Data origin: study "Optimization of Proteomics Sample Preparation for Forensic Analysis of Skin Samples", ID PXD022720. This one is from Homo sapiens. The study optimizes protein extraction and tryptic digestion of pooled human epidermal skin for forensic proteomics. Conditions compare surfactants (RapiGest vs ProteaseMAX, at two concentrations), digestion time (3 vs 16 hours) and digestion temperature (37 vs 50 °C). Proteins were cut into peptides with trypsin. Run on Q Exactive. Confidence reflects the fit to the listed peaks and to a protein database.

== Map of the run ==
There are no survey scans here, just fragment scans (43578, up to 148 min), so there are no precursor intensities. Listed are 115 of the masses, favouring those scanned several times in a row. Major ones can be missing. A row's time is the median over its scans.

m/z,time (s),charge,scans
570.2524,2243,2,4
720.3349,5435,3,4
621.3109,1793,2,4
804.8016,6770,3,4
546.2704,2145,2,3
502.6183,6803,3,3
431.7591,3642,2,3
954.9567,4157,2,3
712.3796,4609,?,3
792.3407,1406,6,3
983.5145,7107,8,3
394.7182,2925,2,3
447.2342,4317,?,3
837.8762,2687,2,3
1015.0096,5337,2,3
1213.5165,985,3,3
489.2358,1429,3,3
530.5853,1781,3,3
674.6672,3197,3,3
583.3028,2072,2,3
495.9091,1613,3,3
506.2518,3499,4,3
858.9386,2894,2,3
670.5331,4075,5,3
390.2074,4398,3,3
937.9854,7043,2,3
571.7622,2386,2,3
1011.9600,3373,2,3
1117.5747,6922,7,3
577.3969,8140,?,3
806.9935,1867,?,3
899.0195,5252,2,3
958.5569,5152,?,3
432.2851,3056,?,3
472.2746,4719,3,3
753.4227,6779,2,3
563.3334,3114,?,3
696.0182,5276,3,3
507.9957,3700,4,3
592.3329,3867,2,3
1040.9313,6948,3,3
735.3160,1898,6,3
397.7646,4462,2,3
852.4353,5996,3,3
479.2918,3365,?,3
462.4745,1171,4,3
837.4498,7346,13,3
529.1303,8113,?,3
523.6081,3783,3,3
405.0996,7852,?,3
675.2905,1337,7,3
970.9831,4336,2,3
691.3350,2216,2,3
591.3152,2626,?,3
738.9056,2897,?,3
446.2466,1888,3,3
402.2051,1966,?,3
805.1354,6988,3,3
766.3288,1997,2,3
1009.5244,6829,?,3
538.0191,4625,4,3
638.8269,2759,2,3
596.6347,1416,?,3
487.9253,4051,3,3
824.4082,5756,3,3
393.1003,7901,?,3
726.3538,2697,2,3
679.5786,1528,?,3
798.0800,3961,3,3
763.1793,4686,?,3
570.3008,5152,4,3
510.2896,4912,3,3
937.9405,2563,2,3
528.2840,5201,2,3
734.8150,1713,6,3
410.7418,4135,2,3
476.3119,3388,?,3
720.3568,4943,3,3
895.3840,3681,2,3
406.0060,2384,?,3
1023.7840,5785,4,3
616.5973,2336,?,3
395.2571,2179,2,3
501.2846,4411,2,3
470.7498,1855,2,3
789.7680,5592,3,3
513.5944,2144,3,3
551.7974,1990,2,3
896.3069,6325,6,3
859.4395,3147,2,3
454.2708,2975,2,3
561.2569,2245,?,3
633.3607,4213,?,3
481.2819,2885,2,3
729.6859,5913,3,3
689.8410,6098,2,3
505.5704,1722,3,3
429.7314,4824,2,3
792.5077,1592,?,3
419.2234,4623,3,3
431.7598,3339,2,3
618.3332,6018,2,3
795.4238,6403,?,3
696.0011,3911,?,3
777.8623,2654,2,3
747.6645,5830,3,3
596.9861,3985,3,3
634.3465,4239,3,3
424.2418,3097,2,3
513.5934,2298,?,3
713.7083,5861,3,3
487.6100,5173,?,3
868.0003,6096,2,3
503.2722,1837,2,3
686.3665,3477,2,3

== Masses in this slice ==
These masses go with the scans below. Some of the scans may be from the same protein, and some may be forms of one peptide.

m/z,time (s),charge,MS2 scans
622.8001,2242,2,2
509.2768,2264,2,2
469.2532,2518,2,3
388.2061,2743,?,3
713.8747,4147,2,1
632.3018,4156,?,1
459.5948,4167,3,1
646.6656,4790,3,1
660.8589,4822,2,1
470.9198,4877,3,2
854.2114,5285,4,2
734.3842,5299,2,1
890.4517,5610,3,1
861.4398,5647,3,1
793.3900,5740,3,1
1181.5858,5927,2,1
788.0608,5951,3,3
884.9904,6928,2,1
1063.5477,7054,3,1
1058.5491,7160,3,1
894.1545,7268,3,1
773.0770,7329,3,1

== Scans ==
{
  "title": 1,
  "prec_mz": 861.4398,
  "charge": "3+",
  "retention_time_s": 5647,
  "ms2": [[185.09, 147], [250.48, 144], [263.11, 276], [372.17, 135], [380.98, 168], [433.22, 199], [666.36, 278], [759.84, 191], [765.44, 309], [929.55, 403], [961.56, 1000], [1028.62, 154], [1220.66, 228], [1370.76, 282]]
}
Likeliest peptide: FDVDGLDPSFTPATGTPVVGGLTYR [weak]
Labelled peaks:
- int. PS, 185.09
- b2, 263.11
- y6, 666.36
- y7, 765.44
- y9, 961.56
- y14-H2O, 1370.76

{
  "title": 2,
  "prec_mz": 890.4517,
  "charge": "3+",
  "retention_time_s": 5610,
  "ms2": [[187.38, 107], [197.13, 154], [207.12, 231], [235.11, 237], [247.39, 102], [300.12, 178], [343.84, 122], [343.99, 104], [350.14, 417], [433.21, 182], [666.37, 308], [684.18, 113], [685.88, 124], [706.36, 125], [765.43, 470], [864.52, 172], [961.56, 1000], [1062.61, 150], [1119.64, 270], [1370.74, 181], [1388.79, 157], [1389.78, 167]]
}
Likeliest peptide: SFDVDGLDPSFTPATGTPVVGGLTYR [weak]
Labelled peaks:
- int. PV, 197.13
- a2, 207.12
- b2, 235.11
- int. DPS, 300.12
- b3, 350.14
- int. PSFT, 433.21
- y6, 666.37
- y14-H2O^2+, 685.88
- y7, 765.43
- y9, 961.56
- y10, 1062.61

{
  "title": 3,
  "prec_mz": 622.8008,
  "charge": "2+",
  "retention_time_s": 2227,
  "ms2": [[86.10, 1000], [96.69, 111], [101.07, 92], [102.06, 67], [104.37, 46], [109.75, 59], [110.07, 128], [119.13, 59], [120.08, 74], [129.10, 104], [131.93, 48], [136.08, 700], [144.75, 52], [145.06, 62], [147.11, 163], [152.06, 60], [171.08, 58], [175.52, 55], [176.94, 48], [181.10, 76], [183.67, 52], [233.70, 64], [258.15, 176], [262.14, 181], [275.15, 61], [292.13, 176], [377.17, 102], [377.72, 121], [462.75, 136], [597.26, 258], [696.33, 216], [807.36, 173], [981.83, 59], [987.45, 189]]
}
Likeliest peptide: SGIYQVGYDDK [very strong]
Labelled peaks:
- L/I immonium, 86.10
- Q immonium, 101.07
- y1-H2O, 129.10
- Y immonium, 136.08
- b2, 145.06
- y1, 147.11
- b3, 258.15
- y2, 262.14
- int. YQ, 292.13
- y3, 377.17
- y5, 597.26
- y6, 696.33
- y7-NH3, 807.36
- y8, 987.45

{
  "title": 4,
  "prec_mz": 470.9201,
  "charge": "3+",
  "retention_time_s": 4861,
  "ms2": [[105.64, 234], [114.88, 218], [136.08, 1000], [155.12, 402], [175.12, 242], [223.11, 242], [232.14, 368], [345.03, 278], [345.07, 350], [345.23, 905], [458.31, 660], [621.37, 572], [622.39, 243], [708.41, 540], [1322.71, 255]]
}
Likeliest peptide: VMEETLSYLLGR [very strong]
Labelled peaks:
- Y immonium, 136.08
- y1, 175.12
- y2, 232.14
- y3, 345.23
- y4, 458.31
- y5, 621.37
- y6, 708.41

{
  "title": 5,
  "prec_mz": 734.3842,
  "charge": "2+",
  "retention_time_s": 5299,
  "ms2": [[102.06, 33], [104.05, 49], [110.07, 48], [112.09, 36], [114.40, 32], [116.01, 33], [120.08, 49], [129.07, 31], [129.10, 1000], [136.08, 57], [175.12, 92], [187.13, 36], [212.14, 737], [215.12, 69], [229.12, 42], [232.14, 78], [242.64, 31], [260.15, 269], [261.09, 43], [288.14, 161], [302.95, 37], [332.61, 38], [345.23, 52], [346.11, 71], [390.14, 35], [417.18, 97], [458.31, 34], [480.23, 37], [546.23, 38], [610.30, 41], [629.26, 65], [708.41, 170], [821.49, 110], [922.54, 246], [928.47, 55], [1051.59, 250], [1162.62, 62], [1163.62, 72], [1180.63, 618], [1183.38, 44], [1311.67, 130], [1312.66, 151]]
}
Compared with scan 4, the neutral mass is about 57.02 Da heavier. Recurring here: scan 4's y1, y2, y3, y4 and y6.
Likeliest peptide: [Carbamidomethyl]-VMEETLSYLLGR [weak] or VM[Carbamidomethyl]EETLSYLLGR [very weak]
Labelled peaks for the leading candidate:
- E immonium, 102.06
- M immonium, 104.05
- R-NH3 immonium, 112.09
- a1, 129.10
- Y immonium, 136.08
- y1, 175.12
- y2, 232.14
- a2, 260.15
- int. ME, 261.09
- b2, 288.14
- y3, 345.23
- b3, 417.18
- y4, 458.31
- b4, 546.23
- b5-H2O, 629.26
- y6, 708.41
- y7, 821.49
- y8, 922.54
- y9, 1051.59
- y10-H2O, 1162.62
- y10-NH3, 1163.62
- y10, 1180.63
- y11, 1311.67
- y11 M+1, 1312.66

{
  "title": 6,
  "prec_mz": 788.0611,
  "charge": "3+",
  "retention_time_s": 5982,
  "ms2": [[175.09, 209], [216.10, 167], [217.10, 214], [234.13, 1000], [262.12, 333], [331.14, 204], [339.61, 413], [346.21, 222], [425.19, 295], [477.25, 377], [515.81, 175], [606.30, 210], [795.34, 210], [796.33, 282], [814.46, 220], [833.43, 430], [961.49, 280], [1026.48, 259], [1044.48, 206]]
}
Likeliest peptide: NFYSAETILTNFQNLEMAQK [strong]
Labelled peaks:
- int. TN, 216.10
- a2, 234.13
- b2, 262.12
- y3, 346.21
- b3, 425.19
- y4, 477.25
- y5, 606.30
- b7-H2O, 795.34
- b7-NH3, 796.33
- y7, 833.43
- y8, 961.49

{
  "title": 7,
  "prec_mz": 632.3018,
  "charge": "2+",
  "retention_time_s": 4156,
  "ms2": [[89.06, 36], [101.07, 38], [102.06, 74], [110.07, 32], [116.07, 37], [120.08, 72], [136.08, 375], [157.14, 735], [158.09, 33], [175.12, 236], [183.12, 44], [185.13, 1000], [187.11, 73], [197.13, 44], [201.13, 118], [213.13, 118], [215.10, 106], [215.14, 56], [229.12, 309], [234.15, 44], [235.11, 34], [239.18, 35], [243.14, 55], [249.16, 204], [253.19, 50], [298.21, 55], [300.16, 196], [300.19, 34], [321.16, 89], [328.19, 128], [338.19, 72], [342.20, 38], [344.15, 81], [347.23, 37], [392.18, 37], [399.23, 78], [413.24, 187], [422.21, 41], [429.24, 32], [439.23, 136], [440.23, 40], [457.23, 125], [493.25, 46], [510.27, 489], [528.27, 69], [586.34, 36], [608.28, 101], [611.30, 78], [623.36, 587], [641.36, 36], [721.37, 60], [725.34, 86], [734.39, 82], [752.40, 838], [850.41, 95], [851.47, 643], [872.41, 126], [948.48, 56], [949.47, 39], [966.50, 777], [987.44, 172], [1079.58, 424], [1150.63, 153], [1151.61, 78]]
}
Likeliest peptide: LYDFNSYWR [strong] or LYDFNSWYR [very weak]
Labelled peaks for the leading candidate:
- F immonium, 120.08
- Y immonium, 136.08
- y1-NH3, 158.09
- y1, 175.12
- a2, 249.16
- b3, 392.18
- y4, 611.30
- y5, 725.34
- y6, 872.41
- y7, 987.44
Likely co-fragmented peptide: LALDVEIATYR (2+, m/z 632.36): b2 185.13, b3 298.21, y2 338.19, b4 413.24, y3 439.23, y4 510.27, y5 623.36, b6 641.36, y6 752.40, y7 851.47, y8 966.50, y9 1079.58

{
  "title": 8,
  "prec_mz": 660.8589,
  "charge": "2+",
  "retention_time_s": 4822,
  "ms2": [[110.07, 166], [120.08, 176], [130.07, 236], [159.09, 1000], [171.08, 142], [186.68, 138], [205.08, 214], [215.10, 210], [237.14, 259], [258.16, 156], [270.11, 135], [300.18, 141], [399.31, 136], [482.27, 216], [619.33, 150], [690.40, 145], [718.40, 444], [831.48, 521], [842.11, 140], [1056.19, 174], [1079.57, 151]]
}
Likeliest peptide: VHPDLGVIWVDA [strong]
Labelled peaks:
- H immonium, 110.07
- W immonium, 159.09
- y2, 205.08
- int. VD, 215.10
- b2, 237.14
- b6, 619.33
- a7, 690.40
- b7, 718.40
- b8, 831.48

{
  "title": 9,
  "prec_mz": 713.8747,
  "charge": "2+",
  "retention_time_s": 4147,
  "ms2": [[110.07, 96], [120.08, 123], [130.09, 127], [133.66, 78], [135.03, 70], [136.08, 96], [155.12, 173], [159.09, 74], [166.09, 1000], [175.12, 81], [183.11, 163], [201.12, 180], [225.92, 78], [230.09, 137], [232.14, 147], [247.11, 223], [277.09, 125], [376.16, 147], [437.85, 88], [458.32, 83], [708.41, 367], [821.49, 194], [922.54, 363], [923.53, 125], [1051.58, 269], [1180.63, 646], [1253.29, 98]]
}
Compared with scan 4, this peptide measures about 16.00 Da heavier. Recurring here: scan 4's y1, y2 and y6.
Likeliest peptide: VM[Oxidation]EETLSYLLGR [very strong]
Labelled peaks:
- Y immonium, 136.08
- y1, 175.12
- b2-CH4SO, 183.11
- int. LS, 201.12
- y2, 232.14
- b2, 247.11
- int. M[Oxidation]E, 277.09
- b3, 376.16
- y6, 708.41
- y7, 821.49
- y8, 922.54
- y9, 1051.58
- y10, 1180.63

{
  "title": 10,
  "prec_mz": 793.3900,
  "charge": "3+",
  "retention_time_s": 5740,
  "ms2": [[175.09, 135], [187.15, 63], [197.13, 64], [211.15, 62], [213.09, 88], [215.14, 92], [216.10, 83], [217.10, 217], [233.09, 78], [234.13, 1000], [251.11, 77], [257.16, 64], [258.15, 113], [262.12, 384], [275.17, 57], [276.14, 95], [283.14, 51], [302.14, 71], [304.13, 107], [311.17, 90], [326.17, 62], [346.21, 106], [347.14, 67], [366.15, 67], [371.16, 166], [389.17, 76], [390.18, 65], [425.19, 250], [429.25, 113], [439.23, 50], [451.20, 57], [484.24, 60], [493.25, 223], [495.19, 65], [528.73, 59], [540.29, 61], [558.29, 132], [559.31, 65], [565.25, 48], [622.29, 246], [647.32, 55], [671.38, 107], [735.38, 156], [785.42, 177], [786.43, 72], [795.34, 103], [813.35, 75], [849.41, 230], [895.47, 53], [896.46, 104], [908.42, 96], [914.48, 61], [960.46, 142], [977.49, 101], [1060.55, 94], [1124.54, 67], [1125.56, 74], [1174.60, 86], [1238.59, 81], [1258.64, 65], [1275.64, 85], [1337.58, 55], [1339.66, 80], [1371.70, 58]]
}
Relative to scan 6, the neutral mass is about 15.99 Da heavier. Recurring here: that scan's b2, b3 and y3. Shifted by that mass: scan 6's y4 to 493.25, y5 to 622.29, y7 to 849.41, y8 to 977.49.
Likeliest peptide: NFYSAETILTNFQNLEM[Oxidation]AQK [very strong]
Labelled peaks:
- int. TI-CO, 187.15
- int. TI-H2O, 197.13
- int. TI, 215.14
- int. TN, 216.10
- int. YS-H2O, 233.09
- a2, 234.13
- int. YS, 251.11
- y2-H2O, 257.16
- y2-NH3, 258.15
- b2, 262.12
- y2, 275.17
- int. FQ, 276.14
- int. AET, 302.14
- y3, 346.21
- int. M[Oxidation]AQ, 347.14
- int. SAET, 389.17
- int. NFQ, 390.18
- b3, 425.19
- y4, 493.25
- b4-NH3, 495.19
- y5-CH4SO, 558.29
- b5-H2O, 565.25
- y5, 622.29
- y6-CH4SO, 671.38
- y6, 735.38
- y7-CH4SO, 785.42
- b7-H2O, 795.34
- b7, 813.35
- y7, 849.41
- b8-H2O, 908.42
- y8-NH3, 960.46
- y8, 977.49
- y9-CH4SO, 1060.55
- y9, 1124.54
- y10-CH4SO, 1174.60
- y10, 1238.59
- y11-CH4SO, 1275.64
- y11, 1339.66

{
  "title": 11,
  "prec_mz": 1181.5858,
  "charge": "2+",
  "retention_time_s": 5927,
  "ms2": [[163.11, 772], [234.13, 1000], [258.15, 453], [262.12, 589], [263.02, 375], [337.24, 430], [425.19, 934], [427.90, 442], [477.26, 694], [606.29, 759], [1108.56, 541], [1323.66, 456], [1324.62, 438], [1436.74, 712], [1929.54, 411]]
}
Same neutral mass as scan 6, at another charge. The peaks in common include scan 6's b2, b3, y4 and y5.
Likeliest peptide: NFYSAETILTNFQNLEMAQK [strong]
Labelled peaks:
- a2, 234.13
- y2-NH3, 258.15
- b2, 262.12
- b3, 425.19
- y4, 477.26
- y5, 606.29
- y9, 1108.56
- y11, 1323.66
- y12, 1436.74

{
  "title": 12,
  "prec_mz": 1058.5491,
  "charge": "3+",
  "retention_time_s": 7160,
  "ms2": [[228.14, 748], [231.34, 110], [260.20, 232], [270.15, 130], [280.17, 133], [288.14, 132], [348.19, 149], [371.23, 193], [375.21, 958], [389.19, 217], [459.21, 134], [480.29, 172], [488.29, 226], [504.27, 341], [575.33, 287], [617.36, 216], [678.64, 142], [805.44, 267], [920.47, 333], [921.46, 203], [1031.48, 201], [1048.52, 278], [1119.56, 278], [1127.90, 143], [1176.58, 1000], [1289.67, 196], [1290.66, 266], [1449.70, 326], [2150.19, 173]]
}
Likeliest peptide: NIFLSPLSISTAFSMLC[Carbamidomethyl]LGAQDSTLDEIK via the M+2 peak [very strong]
Labelled peaks:
- b2, 228.14
- y2, 260.20
- int. FLS, 348.19
- y3-H2O, 371.23
- b3, 375.21
- int. TLDE, 459.21
- b4, 488.29
- y4, 504.27
- b5, 575.33
- y5, 617.36
- y7, 805.44
- y8, 920.47
- y9, 1048.52
- y10, 1119.56
- y11, 1176.58
- y12, 1289.67
- y12 M+1, 1290.66
- y13, 1449.70

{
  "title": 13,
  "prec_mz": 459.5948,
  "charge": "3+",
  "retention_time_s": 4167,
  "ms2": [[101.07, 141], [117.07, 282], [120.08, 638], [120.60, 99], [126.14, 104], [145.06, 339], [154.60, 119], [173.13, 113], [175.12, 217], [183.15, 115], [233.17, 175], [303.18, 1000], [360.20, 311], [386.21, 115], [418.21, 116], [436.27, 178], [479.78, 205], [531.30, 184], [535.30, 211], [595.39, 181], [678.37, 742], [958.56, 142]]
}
Likeliest peptide: LSIGNTLFIDQR [strong]
Labelled peaks:
- Q immonium, 101.07
- F immonium, 120.08
- a2, 173.13
- y1, 175.12
- y2, 303.18
- y3, 418.21
- y4, 531.30
- y5, 678.37

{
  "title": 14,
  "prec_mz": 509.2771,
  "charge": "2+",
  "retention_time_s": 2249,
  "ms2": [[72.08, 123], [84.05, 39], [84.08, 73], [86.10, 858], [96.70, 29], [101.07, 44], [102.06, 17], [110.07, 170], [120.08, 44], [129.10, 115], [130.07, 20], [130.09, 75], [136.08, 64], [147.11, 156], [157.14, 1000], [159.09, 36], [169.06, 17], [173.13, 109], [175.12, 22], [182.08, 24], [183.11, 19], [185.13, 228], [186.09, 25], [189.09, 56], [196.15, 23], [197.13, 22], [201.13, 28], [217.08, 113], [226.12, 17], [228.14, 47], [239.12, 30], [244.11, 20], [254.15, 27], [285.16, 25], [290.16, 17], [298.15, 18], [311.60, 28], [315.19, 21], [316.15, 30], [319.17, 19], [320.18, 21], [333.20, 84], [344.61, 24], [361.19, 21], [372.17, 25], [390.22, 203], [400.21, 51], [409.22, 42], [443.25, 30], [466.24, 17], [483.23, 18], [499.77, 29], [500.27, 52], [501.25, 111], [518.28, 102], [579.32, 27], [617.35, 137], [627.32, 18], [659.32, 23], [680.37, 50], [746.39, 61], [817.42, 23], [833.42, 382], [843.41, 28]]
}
Likeliest peptide: ALSEVQGWK [very strong]
Labelled peaks:
- V immonium, 72.08
- E-H2O immonium, 84.05
- K-NH3 immonium, 84.08
- L/I immonium, 86.10
- Q immonium, 101.07
- E immonium, 102.06
- y1-H2O, 129.10
- y1-NH3, 130.09
- y1, 147.11
- a2, 157.14
- W immonium, 159.09
- b2, 185.13
- int. QG, 186.09
- int. SE-CO, 189.09
- int. SE, 217.08
- int. VQ, 228.14
- int. GW, 244.11
- b3-H2O, 254.15
- int. VQG, 285.16
- y2-H2O, 315.19
- int. SEV, 316.15
- y2, 333.20
- int. QGW, 372.17
- y3, 390.22
- y4-H2O, 500.27
- y4-NH3, 501.25
- y4, 518.28
- y5, 617.35
- y6, 746.39
- y7, 833.42
Likely co-fragmented peptide: SLHTLFGDK (2+, m/z 509.28): b2 201.13, y3 319.17, y5 579.32, y6 680.37, y7 817.42

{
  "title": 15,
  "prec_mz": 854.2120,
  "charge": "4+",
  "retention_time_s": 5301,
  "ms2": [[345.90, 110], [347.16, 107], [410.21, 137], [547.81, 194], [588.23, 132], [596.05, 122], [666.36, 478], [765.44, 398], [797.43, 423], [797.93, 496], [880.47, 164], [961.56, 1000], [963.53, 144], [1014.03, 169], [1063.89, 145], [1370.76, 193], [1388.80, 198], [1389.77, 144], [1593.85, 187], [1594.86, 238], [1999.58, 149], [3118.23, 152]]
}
Likeliest peptide: KRPIHLSFDVDGLDPSFTPATGTPVVGGLTYR [weak]
Labelled peaks:
- b9^2+, 547.81
- y6, 666.36
- y7, 765.44
- b14^2+, 797.43
- b14^2+ M+1, 797.93
- b16-H2O^2+, 880.47
- y9, 961.56
- y14-H2O, 1370.76
- b14, 1593.85
- b14 M+1, 1594.86

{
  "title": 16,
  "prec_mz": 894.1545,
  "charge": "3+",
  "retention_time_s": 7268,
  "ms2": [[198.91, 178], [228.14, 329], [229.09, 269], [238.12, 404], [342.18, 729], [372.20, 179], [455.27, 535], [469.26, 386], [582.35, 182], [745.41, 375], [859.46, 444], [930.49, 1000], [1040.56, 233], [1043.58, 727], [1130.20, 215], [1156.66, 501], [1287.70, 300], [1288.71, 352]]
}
Likeliest peptide: INNLIENIDPGTVMLLANYIFFR [strong]
Labelled peaks:
- b2, 228.14
- int. NN, 229.09
- b3, 342.18
- b4, 455.27
- y3, 469.26
- y4, 582.35
- y5, 745.41
- y6, 859.46
- y7, 930.49
- y8, 1043.58
- y9, 1156.66
- y10, 1287.70
- y10 M+1, 1288.71

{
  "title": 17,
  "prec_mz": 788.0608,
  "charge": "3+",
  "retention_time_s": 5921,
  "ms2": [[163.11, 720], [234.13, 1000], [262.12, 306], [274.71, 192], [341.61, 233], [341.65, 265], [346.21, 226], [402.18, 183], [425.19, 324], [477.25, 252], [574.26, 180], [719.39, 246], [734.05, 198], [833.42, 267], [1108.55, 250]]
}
Same precursor as scan 6. Recurring here: scan 6's b2, b3, y3, y4 and y7.
Likeliest peptide: NFYSAETILTNFQNLEMAQK [strong]
Labelled peaks:
- a2, 234.13
- b2, 262.12
- y3, 346.21
- b3, 425.19
- y4, 477.25
- y6, 719.39
- y7, 833.42
- y9, 1108.55

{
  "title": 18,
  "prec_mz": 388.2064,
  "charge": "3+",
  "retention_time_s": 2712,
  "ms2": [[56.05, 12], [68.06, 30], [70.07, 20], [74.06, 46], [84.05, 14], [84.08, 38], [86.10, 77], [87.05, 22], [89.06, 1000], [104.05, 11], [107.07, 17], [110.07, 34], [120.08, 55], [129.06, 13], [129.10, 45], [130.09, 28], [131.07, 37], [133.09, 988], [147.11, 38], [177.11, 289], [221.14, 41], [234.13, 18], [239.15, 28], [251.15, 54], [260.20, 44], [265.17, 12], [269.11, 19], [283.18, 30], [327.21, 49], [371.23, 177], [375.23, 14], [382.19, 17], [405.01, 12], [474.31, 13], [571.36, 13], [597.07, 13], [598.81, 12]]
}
Likeliest peptide: LHMTGTFDLK [strong]
Labelled peaks:
- y1^2+, 74.06
- K-NH3 immonium, 84.08
- L/I immonium, 86.10
- M immonium, 104.05
- H immonium, 110.07
- F immonium, 120.08
- y1-H2O, 129.10
- y1-NH3, 130.09
- y1, 147.11
- b2, 251.15
- y2, 260.20
- y3, 375.23
- b3, 382.19

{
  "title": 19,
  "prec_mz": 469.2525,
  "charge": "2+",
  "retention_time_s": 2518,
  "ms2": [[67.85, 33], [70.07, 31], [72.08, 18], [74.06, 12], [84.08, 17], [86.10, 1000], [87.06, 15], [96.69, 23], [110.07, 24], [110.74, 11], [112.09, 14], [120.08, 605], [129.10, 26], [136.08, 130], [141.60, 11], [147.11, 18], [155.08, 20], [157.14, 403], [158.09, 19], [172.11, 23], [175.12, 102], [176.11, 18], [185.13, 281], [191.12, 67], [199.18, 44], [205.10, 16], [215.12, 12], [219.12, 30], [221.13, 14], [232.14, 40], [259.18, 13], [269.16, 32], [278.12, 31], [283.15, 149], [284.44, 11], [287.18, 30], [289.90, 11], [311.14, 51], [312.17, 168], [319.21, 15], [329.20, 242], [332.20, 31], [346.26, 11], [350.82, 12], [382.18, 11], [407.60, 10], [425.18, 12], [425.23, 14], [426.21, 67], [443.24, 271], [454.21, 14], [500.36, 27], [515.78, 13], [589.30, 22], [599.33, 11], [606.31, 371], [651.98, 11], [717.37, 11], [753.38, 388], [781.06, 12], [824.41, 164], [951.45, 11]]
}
Likeliest peptide: LAFYNPGR [very strong]
Labelled peaks:
- P immonium, 70.07
- L/I immonium, 86.10
- N immonium, 87.06
- R-NH3 immonium, 112.09
- F immonium, 120.08
- Y immonium, 136.08
- int. PG, 155.08
- a2, 157.14
- y1-NH3, 158.09
- y1, 175.12
- b2, 185.13
- int. AF-CO, 191.12
- y2-NH3, 215.12
- int. AF, 219.12
- y2, 232.14
- int. YN, 278.12
- int. FY-CO, 283.15
- int. FY, 311.14
- y3-NH3, 312.17
- y3, 329.20
- b3, 332.20
- int. FYN, 425.18
- y4-NH3, 426.21
- y4, 443.24
- y5, 606.31
- y6, 753.38
- y7, 824.41

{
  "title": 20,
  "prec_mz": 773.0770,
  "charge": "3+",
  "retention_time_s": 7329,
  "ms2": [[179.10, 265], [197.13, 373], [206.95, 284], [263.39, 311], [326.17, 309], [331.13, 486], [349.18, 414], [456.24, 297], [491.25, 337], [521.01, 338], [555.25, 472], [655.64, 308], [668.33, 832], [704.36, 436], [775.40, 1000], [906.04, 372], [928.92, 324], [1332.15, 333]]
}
Likeliest peptide: [Gln->pyro-Glu]-QITDNIFLTTAEVIAQQVSDK [strong]
Labelled peaks:
- a2, 197.13
- b3, 326.17
- int. TDN, 331.13
- y3, 349.18
- b5, 555.25
- b6, 668.33
- y6, 704.36
- y7, 775.40

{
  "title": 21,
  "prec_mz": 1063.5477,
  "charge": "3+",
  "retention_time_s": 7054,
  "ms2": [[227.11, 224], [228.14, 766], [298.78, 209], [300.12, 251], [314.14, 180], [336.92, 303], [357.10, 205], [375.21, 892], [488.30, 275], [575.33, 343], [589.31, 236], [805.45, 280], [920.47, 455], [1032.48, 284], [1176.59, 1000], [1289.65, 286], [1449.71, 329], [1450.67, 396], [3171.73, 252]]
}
Likeliest peptide: NIFLSPLSISTAFSM[Oxidation]LC[Carbamidomethyl]LGAQDSTLDEIK via the M+1 peak [strong]
Labelled peaks:
- b2, 228.14
- b3, 375.21
- b4, 488.30
- b5, 575.33
- y8, 920.47
- y11, 1176.59
- y13, 1449.71

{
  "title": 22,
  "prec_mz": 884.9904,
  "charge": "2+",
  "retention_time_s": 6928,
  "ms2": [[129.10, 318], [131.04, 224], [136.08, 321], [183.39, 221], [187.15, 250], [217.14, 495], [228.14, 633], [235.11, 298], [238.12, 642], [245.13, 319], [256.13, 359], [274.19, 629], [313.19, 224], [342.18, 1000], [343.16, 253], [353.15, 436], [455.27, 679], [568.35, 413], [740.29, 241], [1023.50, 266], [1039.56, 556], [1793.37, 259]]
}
Compared with scan 16, this peptide measures about 911.48 Da lighter. Shared peaks include scan 16's b2, b3 and b4.
Likeliest peptide: INNLIENIDPGTVMLL [strong]
Labelled peaks:
- b2, 228.14
- int. PGT-H2O, 238.12
- int. PGT, 256.13
- b3, 342.18
- int. NID, 343.16
- b4, 455.27
- b5, 568.35
- b9, 1039.56

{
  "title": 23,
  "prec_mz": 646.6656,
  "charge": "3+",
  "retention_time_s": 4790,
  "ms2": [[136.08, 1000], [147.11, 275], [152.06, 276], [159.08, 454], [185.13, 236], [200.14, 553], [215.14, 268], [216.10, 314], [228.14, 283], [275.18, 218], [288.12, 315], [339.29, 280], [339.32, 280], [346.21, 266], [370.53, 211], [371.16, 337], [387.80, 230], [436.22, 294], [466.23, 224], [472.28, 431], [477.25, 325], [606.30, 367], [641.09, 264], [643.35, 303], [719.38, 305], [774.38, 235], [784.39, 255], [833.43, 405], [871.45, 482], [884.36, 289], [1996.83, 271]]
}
Against scan 17, this peptide measures about 424.19 Da lighter. The peaks in common include that scan's y3, y4, y6 and y7.
Likeliest peptide: SAETILTNFQNLEMAQK [very strong]
Labelled peaks:
- y1, 147.11
- b2, 159.08
- y2, 275.18
- b3, 288.12
- y3, 346.21
- b4-H2O, 371.16
- y4, 477.25
- y5, 606.30
- y6, 719.38
- y7, 833.43

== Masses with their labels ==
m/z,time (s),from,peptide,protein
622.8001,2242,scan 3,SGIYQVGYDDK,SERPINA12
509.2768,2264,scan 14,ALSEVQGWK,SERPINA12
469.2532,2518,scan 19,LAFYNPGR,SERPINA12
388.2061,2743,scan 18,LHMTGTFDLK,SERPINA12
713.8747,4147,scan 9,VM[Oxidation]EETLSYLLGR,ARG1
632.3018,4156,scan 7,LYDFNSYWR,IDS
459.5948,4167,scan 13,LSIGNTLFIDQR,SERPINA12
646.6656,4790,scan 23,SAETILTNFQNLEMAQK,SERPINA12
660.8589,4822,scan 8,VHPDLGVIWVDA,ARG1
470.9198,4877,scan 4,VMEETLSYLLGR,ARG1
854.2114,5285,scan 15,KRPIHLSFDVDGLDPSFTPATGTPVVGGLTYR (uncertain),"ARG1, if the peptide is right"
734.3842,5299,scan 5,[Carbamidomethyl]-VMEETLSYLLGR (uncertain),"ARG1, if the peptide is right"
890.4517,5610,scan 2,SFDVDGLDPSFTPATGTPVVGGLTYR (uncertain),"ARG1, if the peptide is right"
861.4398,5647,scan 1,FDVDGLDPSFTPATGTPVVGGLTYR (uncertain),"ARG1, if the peptide is right"
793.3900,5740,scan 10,NFYSAETILTNFQNLEM[Oxidation]AQK,SERPINA12
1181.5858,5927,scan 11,NFYSAETILTNFQNLEMAQK,SERPINA12
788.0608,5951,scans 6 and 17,NFYSAETILTNFQNLEMAQK,SERPINA12
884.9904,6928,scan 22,INNLIENIDPGTVMLL,SERPINA12
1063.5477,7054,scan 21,NIFLSPLSISTAFSM[Oxidation]LC[Carbamidomethyl]LGAQDSTLDEIK via the M+1 peak,SERPINA12
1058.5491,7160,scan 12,NIFLSPLSISTAFSMLC[Carbamidomethyl]LGAQDSTLDEIK via the M+2 peak,SERPINA12
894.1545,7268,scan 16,INNLIENIDPGTVMLLANYIFFR,SERPINA12
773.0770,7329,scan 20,[Gln->pyro-Glu]-QITDNIFLTTAEVIAQQVSDK,ME1

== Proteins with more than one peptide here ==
- Scans 3, 6, 10, 11, 12, 13, 14, 16, 17, 18, 19, 21, 22 and 23: 10 peptides of Serpin A12 (SERPINA12, Q8IW75). These scans cover residues 32-40, 63-99, 132-143, 156-175, 189-211, 244-254 and 311-320 of its 414 residues.
- Scans 4, 8 and 9: 2 peptides of Arginase-1 (ARG1, P05089). These scans cover residues 114-125 and 211-222 of its 322 residues. Scans 1, 2, 5 and 15 may belong here too.